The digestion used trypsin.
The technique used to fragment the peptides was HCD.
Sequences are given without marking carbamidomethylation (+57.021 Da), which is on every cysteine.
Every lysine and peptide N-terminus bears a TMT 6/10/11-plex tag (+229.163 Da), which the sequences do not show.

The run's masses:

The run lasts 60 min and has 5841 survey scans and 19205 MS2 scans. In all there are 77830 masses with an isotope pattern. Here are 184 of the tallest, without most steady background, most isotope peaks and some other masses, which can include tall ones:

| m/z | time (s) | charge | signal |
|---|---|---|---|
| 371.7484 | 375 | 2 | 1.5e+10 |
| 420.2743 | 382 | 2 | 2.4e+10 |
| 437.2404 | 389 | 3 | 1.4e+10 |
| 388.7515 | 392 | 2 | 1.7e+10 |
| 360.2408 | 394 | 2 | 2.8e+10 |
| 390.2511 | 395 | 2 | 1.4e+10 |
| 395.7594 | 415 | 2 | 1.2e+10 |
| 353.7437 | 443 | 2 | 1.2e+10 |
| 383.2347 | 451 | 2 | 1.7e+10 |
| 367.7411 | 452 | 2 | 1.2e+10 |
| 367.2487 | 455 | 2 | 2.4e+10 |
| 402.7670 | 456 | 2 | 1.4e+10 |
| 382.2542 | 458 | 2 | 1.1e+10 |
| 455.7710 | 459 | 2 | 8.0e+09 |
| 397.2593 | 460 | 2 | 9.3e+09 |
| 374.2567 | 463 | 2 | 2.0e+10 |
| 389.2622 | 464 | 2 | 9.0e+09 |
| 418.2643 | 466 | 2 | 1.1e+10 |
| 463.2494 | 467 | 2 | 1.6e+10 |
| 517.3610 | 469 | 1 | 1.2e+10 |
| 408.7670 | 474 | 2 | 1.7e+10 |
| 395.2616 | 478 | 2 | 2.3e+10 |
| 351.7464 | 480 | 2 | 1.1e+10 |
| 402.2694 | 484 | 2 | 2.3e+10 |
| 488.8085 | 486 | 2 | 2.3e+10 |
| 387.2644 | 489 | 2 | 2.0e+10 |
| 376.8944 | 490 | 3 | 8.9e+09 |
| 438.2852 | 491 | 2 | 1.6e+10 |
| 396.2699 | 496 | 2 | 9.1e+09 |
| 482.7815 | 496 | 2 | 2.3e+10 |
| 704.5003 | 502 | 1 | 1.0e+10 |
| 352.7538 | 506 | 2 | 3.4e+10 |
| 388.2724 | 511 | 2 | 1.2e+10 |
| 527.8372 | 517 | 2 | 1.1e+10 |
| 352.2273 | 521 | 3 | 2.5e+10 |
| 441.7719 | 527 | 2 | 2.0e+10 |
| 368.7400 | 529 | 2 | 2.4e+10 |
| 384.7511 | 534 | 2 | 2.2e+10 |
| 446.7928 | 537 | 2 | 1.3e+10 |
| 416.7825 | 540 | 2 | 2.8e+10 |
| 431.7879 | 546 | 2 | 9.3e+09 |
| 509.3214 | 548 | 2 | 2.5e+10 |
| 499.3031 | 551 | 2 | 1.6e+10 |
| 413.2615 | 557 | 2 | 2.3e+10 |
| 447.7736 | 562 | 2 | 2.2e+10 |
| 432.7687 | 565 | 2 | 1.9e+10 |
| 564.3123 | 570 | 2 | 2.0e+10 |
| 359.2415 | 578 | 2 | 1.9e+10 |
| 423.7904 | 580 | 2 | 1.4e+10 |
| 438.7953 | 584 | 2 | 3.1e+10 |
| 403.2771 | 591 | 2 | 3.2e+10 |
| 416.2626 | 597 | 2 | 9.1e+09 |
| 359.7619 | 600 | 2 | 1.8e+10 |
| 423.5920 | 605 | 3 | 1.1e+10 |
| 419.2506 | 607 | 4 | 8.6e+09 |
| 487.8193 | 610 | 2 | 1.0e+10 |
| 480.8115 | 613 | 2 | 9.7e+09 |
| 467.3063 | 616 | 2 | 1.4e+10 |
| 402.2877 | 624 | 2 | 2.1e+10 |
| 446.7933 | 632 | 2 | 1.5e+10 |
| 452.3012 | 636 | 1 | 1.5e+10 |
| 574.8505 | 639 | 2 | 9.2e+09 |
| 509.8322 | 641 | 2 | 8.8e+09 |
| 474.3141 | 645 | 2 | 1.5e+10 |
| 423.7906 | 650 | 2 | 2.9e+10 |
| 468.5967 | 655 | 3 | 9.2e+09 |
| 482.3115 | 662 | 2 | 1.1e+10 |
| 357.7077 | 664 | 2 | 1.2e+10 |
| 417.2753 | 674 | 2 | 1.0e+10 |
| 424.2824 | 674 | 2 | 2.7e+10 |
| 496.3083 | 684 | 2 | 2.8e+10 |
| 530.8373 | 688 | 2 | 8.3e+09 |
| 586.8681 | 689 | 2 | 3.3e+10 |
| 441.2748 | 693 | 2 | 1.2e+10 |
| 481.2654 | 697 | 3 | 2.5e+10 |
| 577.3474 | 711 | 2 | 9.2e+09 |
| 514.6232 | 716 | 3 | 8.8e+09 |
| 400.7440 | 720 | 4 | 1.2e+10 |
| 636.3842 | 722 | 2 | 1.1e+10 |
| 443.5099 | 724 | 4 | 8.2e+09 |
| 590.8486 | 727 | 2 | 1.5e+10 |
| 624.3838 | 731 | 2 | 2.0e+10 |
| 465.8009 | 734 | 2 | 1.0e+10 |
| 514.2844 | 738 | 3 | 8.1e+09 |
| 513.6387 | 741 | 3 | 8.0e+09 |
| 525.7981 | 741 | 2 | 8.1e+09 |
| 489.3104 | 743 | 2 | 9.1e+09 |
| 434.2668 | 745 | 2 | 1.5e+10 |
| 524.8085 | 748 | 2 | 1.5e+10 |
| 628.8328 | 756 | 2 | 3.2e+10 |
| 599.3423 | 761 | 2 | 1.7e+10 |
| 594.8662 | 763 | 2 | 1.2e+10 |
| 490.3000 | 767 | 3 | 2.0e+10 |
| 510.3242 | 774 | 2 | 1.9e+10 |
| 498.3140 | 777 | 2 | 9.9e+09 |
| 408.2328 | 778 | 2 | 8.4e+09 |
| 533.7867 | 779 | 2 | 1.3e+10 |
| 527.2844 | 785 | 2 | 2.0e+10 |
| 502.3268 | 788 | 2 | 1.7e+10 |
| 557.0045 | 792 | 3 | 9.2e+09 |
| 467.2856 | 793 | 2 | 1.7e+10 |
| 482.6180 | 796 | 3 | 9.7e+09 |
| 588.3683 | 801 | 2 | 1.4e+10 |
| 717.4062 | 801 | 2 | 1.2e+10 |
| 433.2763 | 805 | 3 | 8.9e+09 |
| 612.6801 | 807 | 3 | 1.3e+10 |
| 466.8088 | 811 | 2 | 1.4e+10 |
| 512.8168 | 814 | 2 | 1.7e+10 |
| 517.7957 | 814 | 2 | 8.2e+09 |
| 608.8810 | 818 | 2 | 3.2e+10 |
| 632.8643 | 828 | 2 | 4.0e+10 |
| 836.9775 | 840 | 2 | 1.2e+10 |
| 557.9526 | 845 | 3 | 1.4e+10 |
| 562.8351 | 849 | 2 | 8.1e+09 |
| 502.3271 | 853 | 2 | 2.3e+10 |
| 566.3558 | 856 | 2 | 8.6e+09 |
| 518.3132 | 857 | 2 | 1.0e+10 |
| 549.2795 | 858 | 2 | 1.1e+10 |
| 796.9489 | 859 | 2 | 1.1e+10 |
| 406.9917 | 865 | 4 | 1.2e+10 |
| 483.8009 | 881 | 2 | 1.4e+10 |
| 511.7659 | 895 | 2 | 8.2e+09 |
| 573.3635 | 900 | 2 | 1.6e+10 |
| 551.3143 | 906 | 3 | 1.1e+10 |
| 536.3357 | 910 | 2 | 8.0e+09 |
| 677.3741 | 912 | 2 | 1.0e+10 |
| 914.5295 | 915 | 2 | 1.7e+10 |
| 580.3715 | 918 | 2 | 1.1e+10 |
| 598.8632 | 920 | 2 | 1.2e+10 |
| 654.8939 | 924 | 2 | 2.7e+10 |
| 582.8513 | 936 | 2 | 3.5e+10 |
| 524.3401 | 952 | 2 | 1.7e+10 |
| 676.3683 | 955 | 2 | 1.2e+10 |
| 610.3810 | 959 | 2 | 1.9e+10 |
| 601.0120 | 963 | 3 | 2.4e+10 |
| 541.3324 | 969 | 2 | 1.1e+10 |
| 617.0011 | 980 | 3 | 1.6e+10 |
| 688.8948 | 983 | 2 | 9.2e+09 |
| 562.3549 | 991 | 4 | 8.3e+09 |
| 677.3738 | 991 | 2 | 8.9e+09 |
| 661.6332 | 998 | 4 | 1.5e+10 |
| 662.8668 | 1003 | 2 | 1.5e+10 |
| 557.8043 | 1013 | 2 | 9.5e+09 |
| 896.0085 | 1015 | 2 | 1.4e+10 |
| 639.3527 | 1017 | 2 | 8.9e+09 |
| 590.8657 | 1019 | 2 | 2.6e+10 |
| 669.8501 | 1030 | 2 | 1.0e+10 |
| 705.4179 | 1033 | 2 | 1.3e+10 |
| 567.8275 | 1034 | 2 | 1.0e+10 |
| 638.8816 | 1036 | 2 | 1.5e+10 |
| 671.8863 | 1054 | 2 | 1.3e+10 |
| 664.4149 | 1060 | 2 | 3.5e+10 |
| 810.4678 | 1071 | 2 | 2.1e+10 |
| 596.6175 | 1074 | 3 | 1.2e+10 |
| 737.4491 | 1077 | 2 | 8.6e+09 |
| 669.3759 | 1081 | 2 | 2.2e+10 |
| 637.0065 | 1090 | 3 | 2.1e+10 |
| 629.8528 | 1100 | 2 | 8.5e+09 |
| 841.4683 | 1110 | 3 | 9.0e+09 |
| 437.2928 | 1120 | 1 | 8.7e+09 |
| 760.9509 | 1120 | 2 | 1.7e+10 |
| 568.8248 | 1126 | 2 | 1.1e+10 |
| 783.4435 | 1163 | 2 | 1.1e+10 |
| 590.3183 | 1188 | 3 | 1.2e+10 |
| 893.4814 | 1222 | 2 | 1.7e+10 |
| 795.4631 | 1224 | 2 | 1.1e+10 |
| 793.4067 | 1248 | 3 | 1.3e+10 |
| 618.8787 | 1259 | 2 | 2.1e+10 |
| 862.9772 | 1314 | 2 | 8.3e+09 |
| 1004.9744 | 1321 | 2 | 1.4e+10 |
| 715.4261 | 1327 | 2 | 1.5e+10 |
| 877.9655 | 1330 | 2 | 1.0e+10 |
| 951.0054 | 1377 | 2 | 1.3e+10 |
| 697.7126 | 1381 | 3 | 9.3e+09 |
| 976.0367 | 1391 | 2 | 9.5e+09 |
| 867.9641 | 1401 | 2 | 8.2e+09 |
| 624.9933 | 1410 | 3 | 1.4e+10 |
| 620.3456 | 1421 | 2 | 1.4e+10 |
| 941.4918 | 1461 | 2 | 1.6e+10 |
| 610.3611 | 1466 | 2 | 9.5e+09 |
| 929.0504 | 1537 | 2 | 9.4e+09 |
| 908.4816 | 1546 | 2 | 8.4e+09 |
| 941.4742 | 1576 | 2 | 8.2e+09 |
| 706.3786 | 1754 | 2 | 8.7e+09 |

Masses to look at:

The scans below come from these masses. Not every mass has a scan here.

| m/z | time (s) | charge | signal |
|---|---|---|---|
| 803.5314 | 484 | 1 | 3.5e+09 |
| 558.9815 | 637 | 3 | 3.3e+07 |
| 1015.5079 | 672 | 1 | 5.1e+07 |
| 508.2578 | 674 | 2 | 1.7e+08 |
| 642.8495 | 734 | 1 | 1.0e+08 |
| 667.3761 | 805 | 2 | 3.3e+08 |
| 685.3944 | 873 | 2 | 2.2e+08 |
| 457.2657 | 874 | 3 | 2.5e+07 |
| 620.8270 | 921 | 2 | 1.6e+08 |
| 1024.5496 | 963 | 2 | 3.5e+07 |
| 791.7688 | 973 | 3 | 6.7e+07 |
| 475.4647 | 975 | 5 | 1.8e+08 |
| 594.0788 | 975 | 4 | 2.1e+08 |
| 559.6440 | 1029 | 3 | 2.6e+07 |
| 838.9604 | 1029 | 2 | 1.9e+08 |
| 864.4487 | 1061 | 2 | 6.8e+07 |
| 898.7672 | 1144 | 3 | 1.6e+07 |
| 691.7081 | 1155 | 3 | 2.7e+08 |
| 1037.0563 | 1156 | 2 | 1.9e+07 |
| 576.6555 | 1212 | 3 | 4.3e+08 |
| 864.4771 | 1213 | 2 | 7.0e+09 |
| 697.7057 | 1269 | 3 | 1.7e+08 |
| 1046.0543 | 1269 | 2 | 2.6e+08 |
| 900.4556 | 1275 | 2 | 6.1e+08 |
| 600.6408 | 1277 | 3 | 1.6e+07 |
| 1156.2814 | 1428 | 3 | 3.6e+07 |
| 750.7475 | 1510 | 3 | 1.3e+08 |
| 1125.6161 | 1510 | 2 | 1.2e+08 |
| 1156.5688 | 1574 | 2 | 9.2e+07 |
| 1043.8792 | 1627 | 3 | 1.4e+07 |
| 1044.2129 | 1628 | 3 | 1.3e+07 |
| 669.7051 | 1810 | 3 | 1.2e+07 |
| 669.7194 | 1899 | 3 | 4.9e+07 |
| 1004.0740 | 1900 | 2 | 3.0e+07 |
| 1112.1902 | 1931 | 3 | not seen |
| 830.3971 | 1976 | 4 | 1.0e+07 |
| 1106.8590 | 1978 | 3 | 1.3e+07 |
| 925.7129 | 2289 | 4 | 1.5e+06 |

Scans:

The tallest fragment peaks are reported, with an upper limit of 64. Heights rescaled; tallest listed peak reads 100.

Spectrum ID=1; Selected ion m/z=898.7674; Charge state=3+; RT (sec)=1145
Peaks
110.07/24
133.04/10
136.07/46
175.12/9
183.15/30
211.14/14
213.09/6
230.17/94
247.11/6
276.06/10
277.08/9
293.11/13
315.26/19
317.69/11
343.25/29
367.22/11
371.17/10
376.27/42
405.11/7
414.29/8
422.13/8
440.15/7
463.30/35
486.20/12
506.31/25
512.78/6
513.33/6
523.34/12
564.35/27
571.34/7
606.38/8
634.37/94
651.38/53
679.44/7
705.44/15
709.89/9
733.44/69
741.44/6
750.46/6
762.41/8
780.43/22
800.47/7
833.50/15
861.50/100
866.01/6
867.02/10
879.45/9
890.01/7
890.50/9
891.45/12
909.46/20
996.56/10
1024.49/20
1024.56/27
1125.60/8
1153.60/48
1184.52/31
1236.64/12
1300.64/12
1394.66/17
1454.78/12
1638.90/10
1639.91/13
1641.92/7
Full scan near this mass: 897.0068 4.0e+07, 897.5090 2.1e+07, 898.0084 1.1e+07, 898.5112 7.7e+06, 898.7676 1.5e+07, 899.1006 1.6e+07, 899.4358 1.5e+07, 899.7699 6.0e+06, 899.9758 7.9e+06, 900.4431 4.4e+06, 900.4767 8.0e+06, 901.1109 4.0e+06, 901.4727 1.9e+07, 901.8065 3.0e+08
Best hit: LYQVQYEM[Oxidation]PLCDEESTSK
Assignment confidence: firm
Matched peaks:
mz,ion
133.04,imm(C(cam))
136.07,imm(Y)
183.15,internal-PL-CO
211.14,internal-PL
230.17,intact tag
276.06,internal-CD
277.08,internal-EM[Oxidation]
293.11,internal-YE
315.26,a1
343.25,b1
371.17,internal-PLC
376.27,y1
405.11,internal-CDE
422.13,internal-YEM[Oxidation]-H2O
440.15,internal-YEM[Oxidation]
463.30,y2
486.20,internal-PLCD
506.31,b2
564.35,y3
606.38,a3
634.37,b3
651.38,y4
705.44,a4
733.44,b4
762.41,y5-H2O
780.43,y5
833.50,a5
861.50,b5
891.45,y6-H2O
909.46,y6
996.56,a6
1024.49,y7
1024.56,b6
1125.60,a7
1153.60,b7
1184.52,y8
1236.64,b8-CH4SO
1300.64,b8
1394.66,y10

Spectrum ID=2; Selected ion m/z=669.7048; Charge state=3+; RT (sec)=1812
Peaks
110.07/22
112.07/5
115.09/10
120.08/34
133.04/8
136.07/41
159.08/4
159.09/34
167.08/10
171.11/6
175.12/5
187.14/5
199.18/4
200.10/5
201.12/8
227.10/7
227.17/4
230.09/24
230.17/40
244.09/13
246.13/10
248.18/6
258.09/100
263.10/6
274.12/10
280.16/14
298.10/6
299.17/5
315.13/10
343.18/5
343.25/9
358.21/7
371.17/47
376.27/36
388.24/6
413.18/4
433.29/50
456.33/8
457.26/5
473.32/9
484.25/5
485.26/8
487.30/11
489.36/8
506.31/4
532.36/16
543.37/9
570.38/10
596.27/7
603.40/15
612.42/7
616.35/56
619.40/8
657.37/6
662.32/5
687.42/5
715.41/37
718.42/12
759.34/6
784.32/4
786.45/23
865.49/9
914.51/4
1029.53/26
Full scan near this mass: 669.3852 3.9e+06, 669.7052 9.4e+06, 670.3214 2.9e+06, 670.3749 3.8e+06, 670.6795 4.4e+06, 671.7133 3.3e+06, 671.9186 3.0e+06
Best hit: SAVEVAQDIFDAVGK
Assignment confidence: firm
Matched peaks:
mz,ion
120.08,imm(F)
230.17,intact tag
299.17,internal-VAQ
315.13,internal-AQD
376.27,y1
388.24,b2
433.29,y2
487.30,b3
532.36,y3
603.40,y4
616.35,b4
687.42,a5
715.41,b5
718.42,y5
786.45,b6
865.49,y6
914.51,b7
1029.53,b8

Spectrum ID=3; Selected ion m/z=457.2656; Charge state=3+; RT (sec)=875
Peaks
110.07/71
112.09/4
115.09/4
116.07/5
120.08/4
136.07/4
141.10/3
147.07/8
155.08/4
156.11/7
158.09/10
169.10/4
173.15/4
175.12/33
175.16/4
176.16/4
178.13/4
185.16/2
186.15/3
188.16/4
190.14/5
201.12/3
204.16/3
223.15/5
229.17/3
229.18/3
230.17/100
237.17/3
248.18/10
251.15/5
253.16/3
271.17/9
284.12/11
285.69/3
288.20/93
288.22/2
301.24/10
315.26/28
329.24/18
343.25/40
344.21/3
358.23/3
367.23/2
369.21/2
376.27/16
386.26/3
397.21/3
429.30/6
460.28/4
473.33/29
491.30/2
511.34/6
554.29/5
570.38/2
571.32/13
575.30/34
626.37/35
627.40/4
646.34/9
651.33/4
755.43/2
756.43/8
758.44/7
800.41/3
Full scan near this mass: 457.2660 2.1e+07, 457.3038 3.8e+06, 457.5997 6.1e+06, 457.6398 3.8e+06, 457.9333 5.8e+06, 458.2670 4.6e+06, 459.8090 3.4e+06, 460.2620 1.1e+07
Best hit: VMDAPGPPK
Assignment confidence: firm
Matched peaks:
mz,ion
230.17,intact tag
237.17,y2^2+
285.69,y3^2+
301.24,a1
329.24,b1
376.27,y1
460.28,b2
473.33,y2
570.38,y3
575.30,b3
627.40,y4
646.34,b4
800.41,b6

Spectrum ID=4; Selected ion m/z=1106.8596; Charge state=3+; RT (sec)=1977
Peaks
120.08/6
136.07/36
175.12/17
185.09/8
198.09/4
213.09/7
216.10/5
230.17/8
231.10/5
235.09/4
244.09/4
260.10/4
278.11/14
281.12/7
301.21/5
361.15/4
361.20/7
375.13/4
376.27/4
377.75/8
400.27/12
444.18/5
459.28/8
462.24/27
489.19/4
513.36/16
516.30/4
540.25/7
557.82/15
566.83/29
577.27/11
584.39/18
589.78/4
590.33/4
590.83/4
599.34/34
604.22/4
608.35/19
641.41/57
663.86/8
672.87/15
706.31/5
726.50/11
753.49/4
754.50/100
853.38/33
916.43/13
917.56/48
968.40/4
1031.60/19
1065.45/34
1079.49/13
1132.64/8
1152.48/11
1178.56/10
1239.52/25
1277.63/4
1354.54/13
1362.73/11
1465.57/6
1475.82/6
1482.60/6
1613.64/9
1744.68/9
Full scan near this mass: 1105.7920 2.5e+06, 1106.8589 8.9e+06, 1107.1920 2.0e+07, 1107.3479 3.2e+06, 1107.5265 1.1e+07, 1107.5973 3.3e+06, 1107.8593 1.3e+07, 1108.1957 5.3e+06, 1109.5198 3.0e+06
Best hit: AVLAGIYNTTELVMMQDSSPDFEDTWR
Assignment confidence: firm
Matched peaks:
mz,ion
120.08,imm(F)
136.07,imm(Y)
175.12,y1
185.09,internal-SP
198.09,internal-NT-H2O
213.09,internal-PD
216.10,internal-NT
230.17,intact tag
231.10,internal-TE
244.09,internal-QD
260.10,internal-MQ
278.11,internal-YN
301.21,b1
361.20,y2
375.13,internal-MQD
400.27,b2
462.24,y3
489.19,internal-PDFE
513.36,b3
577.27,y4
584.39,b4
604.22,internal-PDFED
641.41,b5
706.31,y5
726.50,a6
754.50,b6
853.38,y6
917.56,b7
968.40,y7
1031.60,b8
1065.45,y8
1132.64,b9
1152.48,y9
1239.52,y10
1354.54,y11
1362.73,b11
1465.57,y12-NH3
1475.82,b12
1482.60,y12
1613.64,y13
1744.68,y14

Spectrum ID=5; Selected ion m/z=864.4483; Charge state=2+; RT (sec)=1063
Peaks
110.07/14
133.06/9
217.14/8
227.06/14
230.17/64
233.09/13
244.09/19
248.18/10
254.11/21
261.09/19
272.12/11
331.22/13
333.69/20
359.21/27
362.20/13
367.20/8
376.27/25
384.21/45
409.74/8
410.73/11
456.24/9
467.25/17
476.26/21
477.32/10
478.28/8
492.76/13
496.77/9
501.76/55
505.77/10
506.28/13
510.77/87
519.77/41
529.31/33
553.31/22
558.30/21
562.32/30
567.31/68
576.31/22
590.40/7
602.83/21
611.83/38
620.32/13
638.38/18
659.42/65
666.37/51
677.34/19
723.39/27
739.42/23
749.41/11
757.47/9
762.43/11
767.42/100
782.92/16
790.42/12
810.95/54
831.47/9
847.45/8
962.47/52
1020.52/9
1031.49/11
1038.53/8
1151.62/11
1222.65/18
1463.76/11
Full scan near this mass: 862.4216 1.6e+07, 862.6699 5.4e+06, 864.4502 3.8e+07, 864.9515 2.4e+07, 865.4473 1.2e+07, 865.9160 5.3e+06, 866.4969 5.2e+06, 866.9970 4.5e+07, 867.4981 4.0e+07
Best hit: IGEHTPSSLAIMEN
Assignment confidence: good
Matched peaks:
mz,ion
110.07,imm(H)
133.06,y1
230.17,intact tag
233.09,internal-ME-CO
244.09,y2-H2O
254.11,internal-PSS-H2O
261.09,internal-ME
272.12,internal-PSS
456.24,internal-PSSLA
467.25,b7-H2O^2+
476.26,b7^2+
510.77,b8-H2O^2+
519.77,b8^2+
529.31,b3
567.31,b9-H2O^2+
576.31,b9^2+
602.83,b10-H2O^2+
611.83,b10^2+
638.38,a4
666.37,b4
739.42,a5
749.41,b5-H2O
767.42,b5
1020.52,b8-H2O
1038.53,b8
1151.62,b9
1222.65,b10

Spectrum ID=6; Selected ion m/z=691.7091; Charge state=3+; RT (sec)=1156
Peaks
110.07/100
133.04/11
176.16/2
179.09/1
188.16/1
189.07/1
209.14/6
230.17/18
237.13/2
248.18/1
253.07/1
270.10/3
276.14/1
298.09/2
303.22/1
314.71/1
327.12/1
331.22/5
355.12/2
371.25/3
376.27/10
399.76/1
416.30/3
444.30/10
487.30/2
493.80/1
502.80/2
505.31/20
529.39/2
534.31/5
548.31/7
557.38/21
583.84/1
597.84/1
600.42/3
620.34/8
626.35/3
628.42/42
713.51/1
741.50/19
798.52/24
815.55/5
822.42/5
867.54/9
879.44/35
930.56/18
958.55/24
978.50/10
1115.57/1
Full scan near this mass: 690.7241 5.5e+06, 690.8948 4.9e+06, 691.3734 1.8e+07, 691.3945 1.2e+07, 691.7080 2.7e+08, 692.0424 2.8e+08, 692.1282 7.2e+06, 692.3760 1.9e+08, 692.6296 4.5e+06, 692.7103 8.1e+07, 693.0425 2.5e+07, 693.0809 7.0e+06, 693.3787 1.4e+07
Best hit: TLLALGCHVGMADEK
Assignment confidence: firm
Matched peaks:
mz,ion
110.07,imm(H)
133.04,imm(C(cam))
189.07,internal-GM
209.14,internal-HV-CO
230.17,intact tag
237.13,internal-HV
270.10,internal-CH-CO
298.09,internal-CH
303.22,a1
331.22,b1
355.12,internal-GCH
376.27,y1
416.30,a2
444.30,b2
487.30,y2-H2O
505.31,y2
529.39,a3
548.31,b8^2+
557.38,b3
597.84,b9^2+
600.42,a4
620.34,y3
626.35,b10^2+
628.42,b4
713.51,a5
741.50,b5
798.52,b6
822.42,y5
879.44,y6
930.56,a7
958.55,b7
978.50,y7
1115.57,y8

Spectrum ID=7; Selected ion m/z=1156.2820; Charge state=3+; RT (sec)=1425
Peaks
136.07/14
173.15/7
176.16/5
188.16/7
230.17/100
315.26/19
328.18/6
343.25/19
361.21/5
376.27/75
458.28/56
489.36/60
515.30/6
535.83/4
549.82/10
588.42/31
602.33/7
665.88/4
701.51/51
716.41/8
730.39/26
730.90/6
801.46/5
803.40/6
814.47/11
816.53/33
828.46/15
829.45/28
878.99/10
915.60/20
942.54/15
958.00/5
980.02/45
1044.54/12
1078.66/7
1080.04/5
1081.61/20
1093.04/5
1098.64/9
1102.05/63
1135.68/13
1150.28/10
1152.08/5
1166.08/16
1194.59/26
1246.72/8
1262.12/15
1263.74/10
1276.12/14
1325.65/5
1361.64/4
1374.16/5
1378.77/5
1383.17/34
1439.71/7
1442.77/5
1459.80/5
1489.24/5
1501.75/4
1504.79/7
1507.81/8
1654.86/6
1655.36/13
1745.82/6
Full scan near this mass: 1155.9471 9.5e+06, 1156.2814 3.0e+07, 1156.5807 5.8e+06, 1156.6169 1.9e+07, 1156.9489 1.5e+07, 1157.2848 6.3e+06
Best hit: IDGSQVIRPYTPVTSDEDQGYVDLVIK selected as M+1
Assignment confidence: firm
Matched peaks:
mz,ion
136.07,imm(Y)
230.17,intact tag
315.26,a1
328.18,internal-VDL
343.25,b1
376.27,y1
458.28,b2
489.36,y2
515.30,b3
549.82,b8^2+
588.42,y3
602.33,b4
701.51,y4
730.39,b5
801.46,a6
816.53,y5
828.46,b13^2+
829.45,b6
878.99,b14^2+
915.60,y6
942.54,b7
980.02,b16^2+
1044.54,b17^2+
1078.66,y7
1081.61,b8-NH3
1093.04,b18-H2O^2+
1098.64,b8
1102.05,b18^2+
1135.68,y8
1150.28,parent-NH3^3+
1166.08,b19^2+
1194.59,b20^2+
1246.72,y9-NH3
1263.74,y9
1276.12,b21^2+
1325.65,b22^2+
1374.16,b23-H2O^2+
1378.77,y10
1383.17,b23^2+
1439.71,b24^2+
1442.77,b11-NH3
1459.80,b11
1489.24,b25^2+
1504.79,y25^2+
1507.81,y11

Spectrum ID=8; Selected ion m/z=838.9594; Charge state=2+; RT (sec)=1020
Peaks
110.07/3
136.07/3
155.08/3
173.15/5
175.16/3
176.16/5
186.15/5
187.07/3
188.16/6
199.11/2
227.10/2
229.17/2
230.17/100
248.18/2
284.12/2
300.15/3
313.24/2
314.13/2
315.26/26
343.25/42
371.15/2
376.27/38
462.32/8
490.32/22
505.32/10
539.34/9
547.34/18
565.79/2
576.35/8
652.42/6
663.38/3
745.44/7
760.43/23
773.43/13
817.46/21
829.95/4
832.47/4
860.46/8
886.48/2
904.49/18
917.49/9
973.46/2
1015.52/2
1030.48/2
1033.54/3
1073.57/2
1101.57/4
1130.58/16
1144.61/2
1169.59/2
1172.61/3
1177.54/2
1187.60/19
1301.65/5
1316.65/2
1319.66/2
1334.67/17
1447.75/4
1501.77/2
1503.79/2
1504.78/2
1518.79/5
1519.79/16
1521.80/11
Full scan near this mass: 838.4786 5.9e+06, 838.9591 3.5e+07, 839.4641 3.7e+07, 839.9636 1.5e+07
Best hit: LFGPESGPSAEK
Assignment confidence: firm
Matched peaks:
mz,ion
155.08,internal-GP
199.11,internal-PE-CO
227.10,internal-PE
230.17,intact tag
284.12,internal-GPE
314.13,internal-PES
315.26,a1
343.25,b1
371.15,internal-GPES
376.27,y1
462.32,a2
490.32,b2
505.32,y2
547.34,b3
565.79,y9^2+
576.35,y3
663.38,y4
745.44,a5
760.43,y5
773.43,b5
817.46,y6
829.95,parent-H2O^2+
832.47,a6
860.46,b6
886.48,y7-H2O
904.49,y7
917.49,b7
1015.52,y8-H2O
1033.54,y8
1073.57,a9
1101.57,b9
1130.58,y9
1144.61,a10
1169.59,y10-H2O
1172.61,b10
1187.60,y10
1301.65,b11
1316.65,y11-H2O
1334.67,y11

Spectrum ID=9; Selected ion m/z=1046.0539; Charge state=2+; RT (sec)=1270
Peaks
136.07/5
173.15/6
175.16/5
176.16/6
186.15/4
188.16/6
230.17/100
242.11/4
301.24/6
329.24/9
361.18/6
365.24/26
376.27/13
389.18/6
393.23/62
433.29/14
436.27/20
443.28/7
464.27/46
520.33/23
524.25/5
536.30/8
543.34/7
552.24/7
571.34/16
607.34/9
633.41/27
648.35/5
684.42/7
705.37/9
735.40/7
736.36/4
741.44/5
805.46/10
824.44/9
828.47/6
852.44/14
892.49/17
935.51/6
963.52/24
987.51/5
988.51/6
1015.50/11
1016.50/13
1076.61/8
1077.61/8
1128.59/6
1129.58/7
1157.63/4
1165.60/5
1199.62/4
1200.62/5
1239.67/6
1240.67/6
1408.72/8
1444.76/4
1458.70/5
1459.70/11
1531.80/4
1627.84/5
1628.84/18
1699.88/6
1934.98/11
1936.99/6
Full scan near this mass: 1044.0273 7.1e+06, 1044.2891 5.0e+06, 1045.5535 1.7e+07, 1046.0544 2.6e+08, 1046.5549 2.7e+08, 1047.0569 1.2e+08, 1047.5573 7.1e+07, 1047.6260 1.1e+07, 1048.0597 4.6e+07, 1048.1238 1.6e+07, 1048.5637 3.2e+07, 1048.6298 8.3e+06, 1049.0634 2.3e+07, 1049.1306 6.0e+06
Best hit: YAPSGFYIASGDISGK
Assignment confidence: firm
Matched peaks:
mz,ion
136.07,imm(Y)
230.17,intact tag
242.11,internal-PSG
365.24,a1
376.27,y1
389.18,internal-PSGF
393.23,b1
433.29,y2
436.27,a2
464.27,b2
520.33,y3
552.24,internal-PSGFY
633.41,y4
648.35,b4
705.37,b5
805.46,y6
824.44,a6
852.44,b6
892.49,y7
963.52,y8
987.51,a7
988.51,a7 M+1
1015.50,b7
1016.50,b7 M+1
1076.61,y9
1077.61,y9 M+1
1128.59,b8
1129.58,b8 M+1
1199.62,b9
1200.62,b9 M+1
1239.67,y10
1240.67,y10 M+1
1458.70,b12
1627.84,y14
Likely also present: VNQIGSVTESLQACK (2+), giving b2 443.28, y2 536.30, b3 571.34, y3 607.34, b4 684.42, y4 735.40, b5 741.44, b6 828.47, y6 935.51, b9 1157.63, y8 1165.60, y11 1408.72

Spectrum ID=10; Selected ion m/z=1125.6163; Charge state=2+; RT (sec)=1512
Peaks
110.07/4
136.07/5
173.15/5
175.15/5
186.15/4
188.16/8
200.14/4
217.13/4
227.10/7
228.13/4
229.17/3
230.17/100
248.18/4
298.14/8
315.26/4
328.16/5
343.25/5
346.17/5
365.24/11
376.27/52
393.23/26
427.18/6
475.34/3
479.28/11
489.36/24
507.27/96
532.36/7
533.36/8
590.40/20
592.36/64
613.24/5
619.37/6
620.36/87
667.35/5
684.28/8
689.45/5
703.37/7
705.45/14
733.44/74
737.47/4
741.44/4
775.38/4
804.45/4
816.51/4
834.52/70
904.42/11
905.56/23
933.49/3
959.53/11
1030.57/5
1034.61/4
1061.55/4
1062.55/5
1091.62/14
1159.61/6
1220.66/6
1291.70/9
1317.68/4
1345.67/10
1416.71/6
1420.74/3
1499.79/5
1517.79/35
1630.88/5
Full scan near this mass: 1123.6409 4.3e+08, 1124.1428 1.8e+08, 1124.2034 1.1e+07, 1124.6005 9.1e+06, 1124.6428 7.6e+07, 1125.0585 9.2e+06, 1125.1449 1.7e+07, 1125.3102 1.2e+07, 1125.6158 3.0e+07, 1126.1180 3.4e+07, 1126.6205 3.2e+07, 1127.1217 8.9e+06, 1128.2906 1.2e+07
Best hit: YNILPEAEGEAPFTLK
Assignment confidence: firm
Matched peaks:
mz,ion
136.07,imm(Y)
200.14,internal-NI-CO
227.10,internal-PE
228.13,internal-NI
230.17,intact tag
298.14,internal-PEA
328.16,internal-PFT-H2O
346.17,internal-PFT
365.24,a1
376.27,y1
393.23,b1
427.18,internal-PEAE
479.28,a2
489.36,y2
507.27,b2
590.40,y3
592.36,a3
613.24,internal-PEAEGE
620.36,b3
705.45,a4
733.44,b4
737.47,y4
816.51,y5-H2O
834.52,y5
905.56,y6
959.53,b6
1030.57,b7
1034.61,y7
1091.62,y8
1159.61,b8
1220.66,y9
1291.70,y10
1317.68,a10
1345.67,b10
1416.71,b11
1420.74,y11
1499.79,y12-H2O
1517.79,y12
1630.88,y13

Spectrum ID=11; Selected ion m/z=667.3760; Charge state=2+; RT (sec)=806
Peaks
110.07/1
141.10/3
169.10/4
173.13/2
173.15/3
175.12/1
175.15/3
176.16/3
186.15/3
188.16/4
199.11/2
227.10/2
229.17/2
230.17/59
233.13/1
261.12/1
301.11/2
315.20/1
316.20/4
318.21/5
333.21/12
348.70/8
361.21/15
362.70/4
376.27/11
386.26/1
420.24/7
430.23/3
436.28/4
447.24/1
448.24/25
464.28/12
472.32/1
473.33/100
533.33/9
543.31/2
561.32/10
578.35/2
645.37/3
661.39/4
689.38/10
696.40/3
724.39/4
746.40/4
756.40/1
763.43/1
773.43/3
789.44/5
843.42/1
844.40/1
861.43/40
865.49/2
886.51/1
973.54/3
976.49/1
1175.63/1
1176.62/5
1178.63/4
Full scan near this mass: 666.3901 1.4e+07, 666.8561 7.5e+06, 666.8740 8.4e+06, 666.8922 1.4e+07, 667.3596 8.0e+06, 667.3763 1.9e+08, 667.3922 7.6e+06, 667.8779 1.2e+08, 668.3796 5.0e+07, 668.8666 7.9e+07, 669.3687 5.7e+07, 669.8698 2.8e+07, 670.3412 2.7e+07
Best hit: MSIQGDPK
Assignment confidence: firm
Matched peaks:
mz,ion
230.17,intact tag
301.11,internal-QGD
333.21,a1
361.21,b1
376.27,y1
420.24,a2
430.23,b2-H2O
448.24,b2
473.33,y2
533.33,a3
543.31,b3-H2O
561.32,b3
645.37,y4
661.39,a4
689.38,b4
746.40,b5
756.40,y5-NH3
773.43,y5
843.42,b6-H2O
844.40,b6-NH3
861.43,b6
886.51,y6
973.54,y7

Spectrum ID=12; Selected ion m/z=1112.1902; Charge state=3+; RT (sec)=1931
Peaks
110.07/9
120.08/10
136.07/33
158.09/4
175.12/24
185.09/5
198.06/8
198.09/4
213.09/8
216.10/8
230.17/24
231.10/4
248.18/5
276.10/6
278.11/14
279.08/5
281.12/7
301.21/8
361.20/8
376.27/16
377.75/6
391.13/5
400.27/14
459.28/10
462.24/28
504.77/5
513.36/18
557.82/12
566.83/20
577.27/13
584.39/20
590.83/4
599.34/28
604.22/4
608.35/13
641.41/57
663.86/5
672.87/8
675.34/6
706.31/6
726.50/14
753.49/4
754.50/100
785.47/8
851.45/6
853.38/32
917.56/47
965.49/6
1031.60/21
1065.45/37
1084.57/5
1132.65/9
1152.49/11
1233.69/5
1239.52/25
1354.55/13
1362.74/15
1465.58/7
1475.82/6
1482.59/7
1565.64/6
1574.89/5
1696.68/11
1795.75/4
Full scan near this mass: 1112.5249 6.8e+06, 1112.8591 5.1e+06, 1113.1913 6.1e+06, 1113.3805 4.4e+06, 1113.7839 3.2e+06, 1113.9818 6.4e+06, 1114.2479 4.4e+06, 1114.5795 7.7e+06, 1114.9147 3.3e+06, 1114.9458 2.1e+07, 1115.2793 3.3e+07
Compared with scan 4, this peptide measures about 15.99 Da heavier. Shared peaks include that scan's y4, y5, y6, y8, y9, y10, y11 and y12.
Best hit: AVLAGIYNTTELVMM[Oxidation]QDSSPDFEDTWR
Assignment confidence: tentative
Other candidates: AVLAGIYNTTELVM[Oxidation]MQDSSPDFEDTWR, tentative
Matched peaks (top candidate):
mz,ion
120.08,imm(F)
136.07,imm(Y)
158.09,y1-NH3
175.12,y1
185.09,internal-SP
198.09,internal-NT-H2O
213.09,internal-PD
216.10,internal-NT
230.17,intact tag
231.10,internal-TE
276.10,internal-M[Oxidation]Q
278.11,internal-YN
279.08,internal-MM[Oxidation]
301.21,b1
361.20,y2
391.13,internal-M[Oxidation]QD
400.27,b2
462.24,y3
513.36,b3
577.27,y4
584.39,b4
604.22,internal-PDFED
641.41,b5
706.31,y5
726.50,a6
754.50,b6
853.38,y6
917.56,b7
1031.60,b8
1065.45,y8
1132.65,b9
1152.49,y9
1233.69,b10
1239.52,y10
1354.55,y11
1362.74,b11
1465.58,y12-NH3
1475.82,b12
1482.59,y12
1565.64,y13-CH4SO
1574.89,b13
1696.68,y14-CH4SO
1795.75,y15-CH4SO

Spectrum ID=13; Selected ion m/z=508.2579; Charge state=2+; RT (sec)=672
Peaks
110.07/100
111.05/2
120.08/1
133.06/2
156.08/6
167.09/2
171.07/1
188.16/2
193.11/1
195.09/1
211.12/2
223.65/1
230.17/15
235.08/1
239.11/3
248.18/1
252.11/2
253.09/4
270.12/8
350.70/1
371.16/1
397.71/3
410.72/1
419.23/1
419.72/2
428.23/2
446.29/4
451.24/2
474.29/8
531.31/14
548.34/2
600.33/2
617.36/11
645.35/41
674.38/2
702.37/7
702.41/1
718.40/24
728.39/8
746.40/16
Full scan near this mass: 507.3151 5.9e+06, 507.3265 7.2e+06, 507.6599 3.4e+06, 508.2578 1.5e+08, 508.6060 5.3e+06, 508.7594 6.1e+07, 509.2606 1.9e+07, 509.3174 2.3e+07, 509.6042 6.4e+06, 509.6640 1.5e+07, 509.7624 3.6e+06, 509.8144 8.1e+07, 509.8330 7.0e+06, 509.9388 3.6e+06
Best hit: PFGNTHN
Assignment confidence: good
Matched peaks:
mz,ion
110.07,imm(H)
120.08,imm(F)
133.06,y1
211.12,internal-TH-CO
230.17,intact tag
239.11,internal-TH
252.11,y2-H2O
253.09,y2-NH3
270.12,y2
371.16,y3
446.29,a2
474.29,b2
531.31,b3
617.36,a4
645.35,b4
718.40,a5
728.39,b5-H2O
746.40,b5

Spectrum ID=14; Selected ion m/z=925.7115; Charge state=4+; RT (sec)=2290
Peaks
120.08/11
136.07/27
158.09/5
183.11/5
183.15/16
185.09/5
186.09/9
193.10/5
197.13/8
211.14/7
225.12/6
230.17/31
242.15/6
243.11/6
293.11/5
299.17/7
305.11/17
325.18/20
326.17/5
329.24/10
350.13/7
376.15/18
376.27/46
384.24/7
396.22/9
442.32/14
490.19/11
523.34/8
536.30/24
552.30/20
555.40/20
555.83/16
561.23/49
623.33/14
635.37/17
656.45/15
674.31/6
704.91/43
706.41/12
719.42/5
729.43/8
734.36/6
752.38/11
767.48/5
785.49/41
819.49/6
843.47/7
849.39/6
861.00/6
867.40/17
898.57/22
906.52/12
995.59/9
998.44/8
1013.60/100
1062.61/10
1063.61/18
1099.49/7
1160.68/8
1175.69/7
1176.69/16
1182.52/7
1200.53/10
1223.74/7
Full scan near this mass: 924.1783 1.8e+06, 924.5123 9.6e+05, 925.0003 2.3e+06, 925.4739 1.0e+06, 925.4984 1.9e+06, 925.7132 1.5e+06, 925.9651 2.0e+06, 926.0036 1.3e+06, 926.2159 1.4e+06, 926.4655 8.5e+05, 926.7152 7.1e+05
Best hit: VIITEIDPINALQAAMEGYEVTTM[Oxidation]DEACK
Assignment confidence: good
Matched peaks:
mz,ion
136.07,imm(Y)
158.09,internal-NA-CO
183.15,internal-PI-CO
186.09,internal-NA
211.14,internal-PI
230.17,intact tag
242.15,internal-LQ
293.11,internal-YE
299.17,internal-INA
325.18,internal-PIN
326.17,internal-IDP
329.24,b1
350.13,internal-EGY
376.27,y1
396.22,internal-PINA
442.32,b2
536.30,y2
555.40,b3
656.45,b4
767.48,b5-H2O
785.49,b5
898.57,b6
995.59,b7-H2O
998.44,y6
1013.60,b7
1099.49,y7
1182.52,y8-H2O
1200.53,y8
1223.74,b9

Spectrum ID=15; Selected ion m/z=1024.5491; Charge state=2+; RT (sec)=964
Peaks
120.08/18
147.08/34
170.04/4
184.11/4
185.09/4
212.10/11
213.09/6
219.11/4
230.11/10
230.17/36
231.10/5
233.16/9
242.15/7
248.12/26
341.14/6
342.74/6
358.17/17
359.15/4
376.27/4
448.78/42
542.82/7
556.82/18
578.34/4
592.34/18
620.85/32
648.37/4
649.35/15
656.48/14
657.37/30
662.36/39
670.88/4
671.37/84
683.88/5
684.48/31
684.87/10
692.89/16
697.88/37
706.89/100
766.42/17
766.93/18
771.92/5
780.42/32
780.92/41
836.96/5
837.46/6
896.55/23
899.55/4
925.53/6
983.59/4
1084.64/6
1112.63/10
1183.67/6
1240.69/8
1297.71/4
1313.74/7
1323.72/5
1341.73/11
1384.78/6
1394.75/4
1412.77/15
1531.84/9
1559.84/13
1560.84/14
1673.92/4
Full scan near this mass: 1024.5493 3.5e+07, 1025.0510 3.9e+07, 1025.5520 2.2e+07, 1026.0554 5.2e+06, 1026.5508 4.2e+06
Best hit: PKPDSEAGTAFIQTQ
Assignment confidence: firm
Matched peaks:
mz,ion
120.08,imm(F)
147.08,y1
185.09,internal-PD-CO
213.09,internal-PD
219.11,internal-AF
230.11,y2-H2O
230.17,intact tag
231.10,y2-NH3
242.15,internal-IQ
248.12,y2
358.17,y3-H2O
359.15,y3-NH3
592.34,b7^2+
620.85,b8^2+
656.48,a2
657.37,internal-KPDS
662.36,b9-H2O^2+
671.37,b9^2+
684.48,b2
697.88,b10-H2O^2+
706.89,b10^2+
780.42,b11^2+
780.92,b11^2+ M+1
836.96,b12^2+
837.46,b12^2+ M+1
896.55,b4
983.59,b5
1084.64,a6
1112.63,b6
1183.67,b7
1240.69,b8
1313.74,a9
1323.72,b9-H2O
1341.73,b9
1384.78,a10
1394.75,b10-H2O
1412.77,b10
1531.84,a11
1559.84,b11
1560.84,b11 M+1

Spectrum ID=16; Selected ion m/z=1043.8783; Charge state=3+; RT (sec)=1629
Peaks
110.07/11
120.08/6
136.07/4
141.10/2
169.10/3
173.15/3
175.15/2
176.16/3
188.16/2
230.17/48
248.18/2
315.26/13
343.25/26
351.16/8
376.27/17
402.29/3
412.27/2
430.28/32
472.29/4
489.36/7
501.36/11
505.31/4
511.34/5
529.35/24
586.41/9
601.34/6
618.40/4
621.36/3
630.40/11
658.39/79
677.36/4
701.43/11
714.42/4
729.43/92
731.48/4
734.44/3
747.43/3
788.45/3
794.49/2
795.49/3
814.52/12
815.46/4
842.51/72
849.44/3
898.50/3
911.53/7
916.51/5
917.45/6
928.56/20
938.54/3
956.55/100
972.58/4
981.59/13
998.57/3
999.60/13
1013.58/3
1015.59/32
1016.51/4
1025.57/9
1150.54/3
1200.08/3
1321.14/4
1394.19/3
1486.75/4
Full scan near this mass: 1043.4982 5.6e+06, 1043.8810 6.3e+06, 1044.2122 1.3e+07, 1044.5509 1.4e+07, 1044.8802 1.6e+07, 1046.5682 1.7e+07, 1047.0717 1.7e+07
Best hit: IEELTTPYFRDEELSCSVLELK
Assignment confidence: good
Matched peaks:
mz,ion
120.08,imm(F)
136.07,imm(Y)
230.17,intact tag
315.26,a1
343.25,b1
376.27,y1
472.29,b2
489.36,y2
601.34,b3
618.40,y3
714.42,b4
731.48,y4
815.46,b5
898.50,b6-H2O
916.51,b6
1150.54,b17^2+
1200.08,b18^2+
1321.14,b20^2+
1394.19,y21^2+

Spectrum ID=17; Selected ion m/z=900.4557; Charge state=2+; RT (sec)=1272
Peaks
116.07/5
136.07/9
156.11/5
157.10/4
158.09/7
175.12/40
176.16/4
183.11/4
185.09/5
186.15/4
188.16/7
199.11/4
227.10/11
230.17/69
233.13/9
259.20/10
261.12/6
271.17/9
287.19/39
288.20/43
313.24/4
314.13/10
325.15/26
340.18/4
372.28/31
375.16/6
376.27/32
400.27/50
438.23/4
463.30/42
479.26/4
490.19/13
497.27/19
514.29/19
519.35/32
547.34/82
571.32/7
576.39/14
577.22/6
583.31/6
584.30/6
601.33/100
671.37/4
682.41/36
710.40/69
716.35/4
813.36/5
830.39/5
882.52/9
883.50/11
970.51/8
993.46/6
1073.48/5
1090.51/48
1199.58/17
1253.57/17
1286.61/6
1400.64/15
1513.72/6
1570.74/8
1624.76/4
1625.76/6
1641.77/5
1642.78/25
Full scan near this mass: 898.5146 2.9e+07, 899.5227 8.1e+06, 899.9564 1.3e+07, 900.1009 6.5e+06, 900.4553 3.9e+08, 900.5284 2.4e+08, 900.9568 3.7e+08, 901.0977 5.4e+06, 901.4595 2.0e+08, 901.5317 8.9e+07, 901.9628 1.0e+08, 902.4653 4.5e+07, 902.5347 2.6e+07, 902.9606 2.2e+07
Best hit: GLFYPYNDSPELR
Assignment confidence: firm
Matched peaks:
mz,ion
136.07,imm(Y)
157.10,internal-SP-CO
158.09,y1-NH3
175.12,y1
185.09,internal-SP
199.11,internal-PE-CO
227.10,internal-PE
230.17,intact tag
233.13,internal-YP-CO
259.20,a1
261.12,internal-YP
271.17,y2-NH3
287.19,b1
288.20,y2
314.13,internal-SPE
340.18,internal-PEL
372.28,a2
375.16,internal-PYN
400.27,b2
490.19,internal-PYND
497.27,y4-NH3
514.29,y4
519.35,a3
547.34,b3
577.22,internal-PYNDS
583.31,y5-H2O
584.30,y5-NH3
601.33,y5
682.41,a4
710.40,b4
716.35,y6
813.36,y7-NH3
830.39,y7
970.51,b6
993.46,y8
1073.48,y9-NH3
1090.51,y9
1199.58,b8
1253.57,y10
1286.61,b9
1400.64,y11
1513.72,y12

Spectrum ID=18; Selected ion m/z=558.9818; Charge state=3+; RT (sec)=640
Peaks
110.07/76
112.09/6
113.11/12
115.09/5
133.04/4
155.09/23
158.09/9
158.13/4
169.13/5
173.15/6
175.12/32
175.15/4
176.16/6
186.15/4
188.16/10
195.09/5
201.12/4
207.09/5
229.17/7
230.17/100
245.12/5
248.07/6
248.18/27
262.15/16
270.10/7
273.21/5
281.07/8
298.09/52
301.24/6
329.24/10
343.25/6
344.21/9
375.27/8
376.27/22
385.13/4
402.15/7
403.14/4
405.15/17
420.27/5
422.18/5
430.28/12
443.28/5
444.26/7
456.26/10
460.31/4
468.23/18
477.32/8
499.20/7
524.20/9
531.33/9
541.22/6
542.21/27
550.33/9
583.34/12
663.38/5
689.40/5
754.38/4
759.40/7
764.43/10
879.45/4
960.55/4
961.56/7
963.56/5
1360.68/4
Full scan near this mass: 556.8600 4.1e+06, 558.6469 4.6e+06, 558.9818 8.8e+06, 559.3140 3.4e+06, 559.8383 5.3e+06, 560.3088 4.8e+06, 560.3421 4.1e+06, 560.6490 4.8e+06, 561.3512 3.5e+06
Best hit: VDRPVDTGETK
Assignment confidence: good
Matched peaks:
mz,ion
112.09,imm(R-NH3)
230.17,intact tag
301.24,a1
329.24,b1
376.27,y1
444.26,b2
456.26,b6^2+
477.32,y2
583.34,b3-NH3
663.38,y4
764.43,y5
879.45,y6

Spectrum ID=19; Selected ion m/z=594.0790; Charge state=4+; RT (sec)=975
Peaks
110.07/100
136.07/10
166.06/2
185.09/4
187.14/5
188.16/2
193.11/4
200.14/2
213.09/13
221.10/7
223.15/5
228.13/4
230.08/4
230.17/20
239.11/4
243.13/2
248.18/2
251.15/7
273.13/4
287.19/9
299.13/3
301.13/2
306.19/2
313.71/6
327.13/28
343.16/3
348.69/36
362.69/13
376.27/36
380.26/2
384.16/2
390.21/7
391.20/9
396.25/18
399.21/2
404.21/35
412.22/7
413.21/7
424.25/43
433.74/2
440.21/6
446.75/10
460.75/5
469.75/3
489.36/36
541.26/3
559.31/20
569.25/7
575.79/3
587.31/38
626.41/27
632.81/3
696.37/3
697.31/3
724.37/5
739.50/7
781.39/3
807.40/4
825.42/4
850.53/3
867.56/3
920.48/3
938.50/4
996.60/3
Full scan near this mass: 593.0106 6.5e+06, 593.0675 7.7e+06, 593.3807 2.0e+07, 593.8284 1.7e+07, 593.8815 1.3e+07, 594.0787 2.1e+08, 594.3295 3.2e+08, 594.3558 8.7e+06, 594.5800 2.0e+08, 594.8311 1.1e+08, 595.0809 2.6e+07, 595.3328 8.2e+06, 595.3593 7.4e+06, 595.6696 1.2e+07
Best hit: GHYHTIPDNLEQLHLK
Assignment confidence: firm
Matched peaks:
mz,ion
110.07,imm(H)
136.07,imm(Y)
185.09,internal-PD-CO
200.14,internal-NL-CO
213.09,internal-PD
221.10,internal-HT-H2O
223.15,internal-LH-CO
228.13,internal-NL
230.08,internal-DN
230.17,intact tag
239.11,internal-HT
243.13,internal-LE
251.15,internal-LH
273.13,internal-HY-CO
287.19,b1
301.13,internal-HY
313.71,y3^2+
327.13,internal-PDN
343.16,internal-DNL
362.69,b4^2+
376.27,y1
396.25,a2
404.21,b5-H2O^2+
413.21,b5^2+
424.25,b2
440.21,internal-IPDN
460.75,b6-H2O^2+
469.75,b6^2+
489.36,y2
559.31,a3
569.25,internal-PDNLE
575.79,b8^2+
587.31,b3
626.41,y3
632.81,b9^2+
696.37,y15^3+
697.31,internal-PDNLEQ
724.37,b4
739.50,y4
807.40,b5-H2O
825.42,b5
850.53,y5-NH3
867.56,y5
920.48,b6-H2O
938.50,b6
996.60,y6

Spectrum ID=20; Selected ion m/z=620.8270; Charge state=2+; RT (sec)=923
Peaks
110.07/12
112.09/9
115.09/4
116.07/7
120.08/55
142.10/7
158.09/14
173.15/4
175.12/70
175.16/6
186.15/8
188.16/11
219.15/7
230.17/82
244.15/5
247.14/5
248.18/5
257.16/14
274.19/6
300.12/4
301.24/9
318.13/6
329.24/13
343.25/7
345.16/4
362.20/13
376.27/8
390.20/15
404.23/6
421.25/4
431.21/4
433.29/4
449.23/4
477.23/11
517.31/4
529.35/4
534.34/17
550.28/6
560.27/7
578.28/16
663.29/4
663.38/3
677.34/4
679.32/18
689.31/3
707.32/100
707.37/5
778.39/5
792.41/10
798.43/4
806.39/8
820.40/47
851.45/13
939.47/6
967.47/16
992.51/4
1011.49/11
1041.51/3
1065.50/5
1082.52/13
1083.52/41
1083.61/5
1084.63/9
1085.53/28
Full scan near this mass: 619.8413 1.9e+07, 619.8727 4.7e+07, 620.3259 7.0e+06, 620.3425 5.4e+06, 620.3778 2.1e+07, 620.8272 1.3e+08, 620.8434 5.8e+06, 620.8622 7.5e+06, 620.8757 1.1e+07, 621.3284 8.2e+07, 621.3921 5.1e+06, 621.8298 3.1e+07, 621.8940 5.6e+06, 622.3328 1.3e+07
Best hit: CSTELFVR
Assignment confidence: firm
Matched peaks:
mz,ion
112.09,imm(R-NH3)
120.08,imm(F)
158.09,y1-NH3
175.12,y1
219.15,internal-FV-CO
230.17,intact tag
247.14,internal-FV
257.16,y2-NH3
274.19,y2
300.12,internal-STE-H2O
318.13,internal-STE
362.20,a1
390.20,b1
404.23,y3-NH3
421.25,y3
431.21,internal-STEL
449.23,a2
477.23,b2
517.31,y4-NH3
534.34,y4
550.28,a3
560.27,b3-H2O
578.28,b3
663.38,y5
679.32,a4
689.31,b4-H2O
707.32,b4
792.41,a5
820.40,b5
851.45,y7
939.47,a6
967.47,b6

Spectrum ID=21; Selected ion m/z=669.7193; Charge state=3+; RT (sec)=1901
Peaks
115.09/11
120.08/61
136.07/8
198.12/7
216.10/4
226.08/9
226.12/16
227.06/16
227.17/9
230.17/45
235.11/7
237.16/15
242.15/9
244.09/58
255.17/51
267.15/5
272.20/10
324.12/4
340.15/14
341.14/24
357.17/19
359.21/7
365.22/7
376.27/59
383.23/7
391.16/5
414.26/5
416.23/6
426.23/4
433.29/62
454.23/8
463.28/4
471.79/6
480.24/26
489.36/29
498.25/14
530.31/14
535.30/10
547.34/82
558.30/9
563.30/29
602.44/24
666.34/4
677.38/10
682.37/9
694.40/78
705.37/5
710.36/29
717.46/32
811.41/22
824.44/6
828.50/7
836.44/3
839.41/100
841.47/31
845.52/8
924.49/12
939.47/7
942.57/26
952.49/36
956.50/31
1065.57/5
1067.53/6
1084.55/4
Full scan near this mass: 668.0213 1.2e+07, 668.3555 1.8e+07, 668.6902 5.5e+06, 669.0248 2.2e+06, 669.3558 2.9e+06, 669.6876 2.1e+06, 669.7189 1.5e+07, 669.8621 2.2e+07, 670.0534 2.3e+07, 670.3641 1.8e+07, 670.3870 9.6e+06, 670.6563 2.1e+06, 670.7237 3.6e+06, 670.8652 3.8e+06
Best hit: EGFFELIPQDLIK
Assignment confidence: firm
Matched peaks:
mz,ion
120.08,imm(F)
230.17,intact tag
341.14,internal-PQD
357.17,internal-QDL
359.21,b1
376.27,y1
414.26,y5-H2O^2+
416.23,b2
454.23,internal-IPQD
463.28,y6-NH3^2+
471.79,y6^2+
489.36,y2
535.30,a3
563.30,b3
602.44,y3
682.37,a4
710.36,b4
717.46,y4
811.41,a5
828.50,y5-NH3
839.41,b5
845.52,y5
924.49,a6
942.57,y6
952.49,b6
1065.57,b7

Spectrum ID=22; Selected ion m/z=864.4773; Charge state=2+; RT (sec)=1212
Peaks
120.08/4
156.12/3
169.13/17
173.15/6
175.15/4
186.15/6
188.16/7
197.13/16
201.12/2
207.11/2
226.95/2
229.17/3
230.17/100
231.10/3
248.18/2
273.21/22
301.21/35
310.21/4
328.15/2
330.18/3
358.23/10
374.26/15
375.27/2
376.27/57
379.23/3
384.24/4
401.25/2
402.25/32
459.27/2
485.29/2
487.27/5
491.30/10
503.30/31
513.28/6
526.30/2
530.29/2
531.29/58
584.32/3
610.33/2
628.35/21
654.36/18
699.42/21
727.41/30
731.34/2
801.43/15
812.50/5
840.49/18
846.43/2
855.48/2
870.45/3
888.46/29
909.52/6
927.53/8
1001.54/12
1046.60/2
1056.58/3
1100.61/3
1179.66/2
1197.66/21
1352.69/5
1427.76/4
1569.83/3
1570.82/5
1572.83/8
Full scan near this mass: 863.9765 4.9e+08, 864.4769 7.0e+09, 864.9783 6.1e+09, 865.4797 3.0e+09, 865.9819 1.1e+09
Best hit: ATEPVISFYDK
Assignment confidence: firm
Matched peaks:
mz,ion
120.08,imm(F)
169.13,internal-PV-CO
197.13,internal-PV
201.12,internal-IS
230.17,intact tag
231.10,internal-TE
273.21,a1
301.21,b1
310.21,internal-PVI
328.15,internal-TEP
374.26,a2
376.27,y1
384.24,b2-H2O
402.25,b2
491.30,y2
503.30,a3
513.28,b3-H2O
531.29,b3
610.33,b4-H2O
628.35,b4
654.36,y3
699.42,a5
727.41,b5
801.43,y4
812.50,a6
840.49,b6
855.48,parent-H2O^2+
870.45,y5-H2O
888.46,y5
909.52,b7-H2O
927.53,b7
1001.54,y6
1056.58,b8-H2O
1100.61,y7
1179.66,y8-H2O
1197.66,y8
1352.69,b10
1427.76,y10

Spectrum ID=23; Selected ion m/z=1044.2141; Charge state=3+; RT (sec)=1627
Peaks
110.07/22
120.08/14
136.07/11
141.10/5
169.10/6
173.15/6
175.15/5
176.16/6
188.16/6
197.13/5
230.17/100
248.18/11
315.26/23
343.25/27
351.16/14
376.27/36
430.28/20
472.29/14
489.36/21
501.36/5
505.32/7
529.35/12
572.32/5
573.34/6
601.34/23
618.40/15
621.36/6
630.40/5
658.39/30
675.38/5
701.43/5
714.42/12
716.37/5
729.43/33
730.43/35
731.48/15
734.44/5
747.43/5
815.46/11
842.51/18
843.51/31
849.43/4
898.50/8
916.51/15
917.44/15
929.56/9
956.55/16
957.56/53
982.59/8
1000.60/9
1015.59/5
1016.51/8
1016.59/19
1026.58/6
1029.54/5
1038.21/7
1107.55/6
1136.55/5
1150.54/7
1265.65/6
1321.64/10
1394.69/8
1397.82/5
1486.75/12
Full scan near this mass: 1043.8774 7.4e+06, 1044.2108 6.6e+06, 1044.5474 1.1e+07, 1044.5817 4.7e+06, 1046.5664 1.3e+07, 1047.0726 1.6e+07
Best hit: IEELTTPYFRDEELSCSVLELK selected as M+1
Assignment confidence: firm
Matched peaks:
mz,ion
120.08,imm(F)
136.07,imm(Y)
230.17,intact tag
315.26,a1
343.25,b1
376.27,y1
472.29,b2
489.36,y2
573.34,a3
601.34,b3
618.40,y3
714.42,b4
731.48,y4
815.46,b5
898.50,b6-H2O
916.51,b6
1038.21,parent-NH3^3+
1107.55,y16^2+
1150.54,b17^2+

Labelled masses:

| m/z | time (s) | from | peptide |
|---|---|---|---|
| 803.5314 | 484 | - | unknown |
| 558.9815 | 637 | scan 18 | VDRPVDTGETK |
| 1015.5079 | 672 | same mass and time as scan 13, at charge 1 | PFGNTHN |
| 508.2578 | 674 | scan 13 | PFGNTHN |
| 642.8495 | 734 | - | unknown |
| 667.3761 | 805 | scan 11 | MSIQGDPK |
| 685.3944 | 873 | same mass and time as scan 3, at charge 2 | VMDAPGPPK |
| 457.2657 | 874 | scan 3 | VMDAPGPPK |
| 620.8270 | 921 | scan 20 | CSTELFVR |
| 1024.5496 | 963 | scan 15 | PKPDSEAGTAFIQTQ |
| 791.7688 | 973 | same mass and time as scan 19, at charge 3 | GHYHTIPDNLEQLHLK |
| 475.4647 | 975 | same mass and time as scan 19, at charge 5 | GHYHTIPDNLEQLHLK |
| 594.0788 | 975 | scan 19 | GHYHTIPDNLEQLHLK |
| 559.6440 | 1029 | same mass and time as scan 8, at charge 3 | LFGPESGPSAEK |
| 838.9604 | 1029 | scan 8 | LFGPESGPSAEK |
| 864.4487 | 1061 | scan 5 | IGEHTPSSLAIMEN |
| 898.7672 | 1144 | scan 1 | LYQVQYEM[Oxidation]PLCDEESTSK |
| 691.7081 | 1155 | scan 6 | TLLALGCHVGMADEK |
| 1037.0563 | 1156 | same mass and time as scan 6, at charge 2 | TLLALGCHVGMADEK |
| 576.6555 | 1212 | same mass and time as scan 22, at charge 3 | ATEPVISFYDK |
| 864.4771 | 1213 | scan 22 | ATEPVISFYDK |
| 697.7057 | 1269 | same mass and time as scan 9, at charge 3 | YAPSGFYIASGDISGK |
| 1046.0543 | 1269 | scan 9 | YAPSGFYIASGDISGK |
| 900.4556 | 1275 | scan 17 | GLFYPYNDSPELR |
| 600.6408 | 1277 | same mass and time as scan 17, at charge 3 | GLFYPYNDSPELR |
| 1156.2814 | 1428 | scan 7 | IDGSQVIRPYTPVTSDEDQGYVDLVIK selected as M+1 |
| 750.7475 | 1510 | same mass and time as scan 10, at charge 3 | YNILPEAEGEAPFTLK |
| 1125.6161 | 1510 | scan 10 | YNILPEAEGEAPFTLK |
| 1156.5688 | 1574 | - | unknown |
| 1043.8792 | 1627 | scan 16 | IEELTTPYFRDEELSCSVLELK |
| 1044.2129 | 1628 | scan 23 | IEELTTPYFRDEELSCSVLELK selected as M+1 |
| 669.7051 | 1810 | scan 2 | SAVEVAQDIFDAVGK |
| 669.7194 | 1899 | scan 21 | EGFFELIPQDLIK |
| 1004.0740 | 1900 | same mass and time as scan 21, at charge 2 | EGFFELIPQDLIK |
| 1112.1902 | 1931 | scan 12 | AVLAGIYNTTELVMM[Oxidation]QDSSPDFEDTWR (site uncertain) |
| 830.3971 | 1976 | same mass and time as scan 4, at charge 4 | AVLAGIYNTTELVMMQDSSPDFEDTWR |
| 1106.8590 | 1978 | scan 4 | AVLAGIYNTTELVMMQDSSPDFEDTWR |
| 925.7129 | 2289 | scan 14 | VIITEIDPINALQAAMEGYEVTTM[Oxidation]DEACK |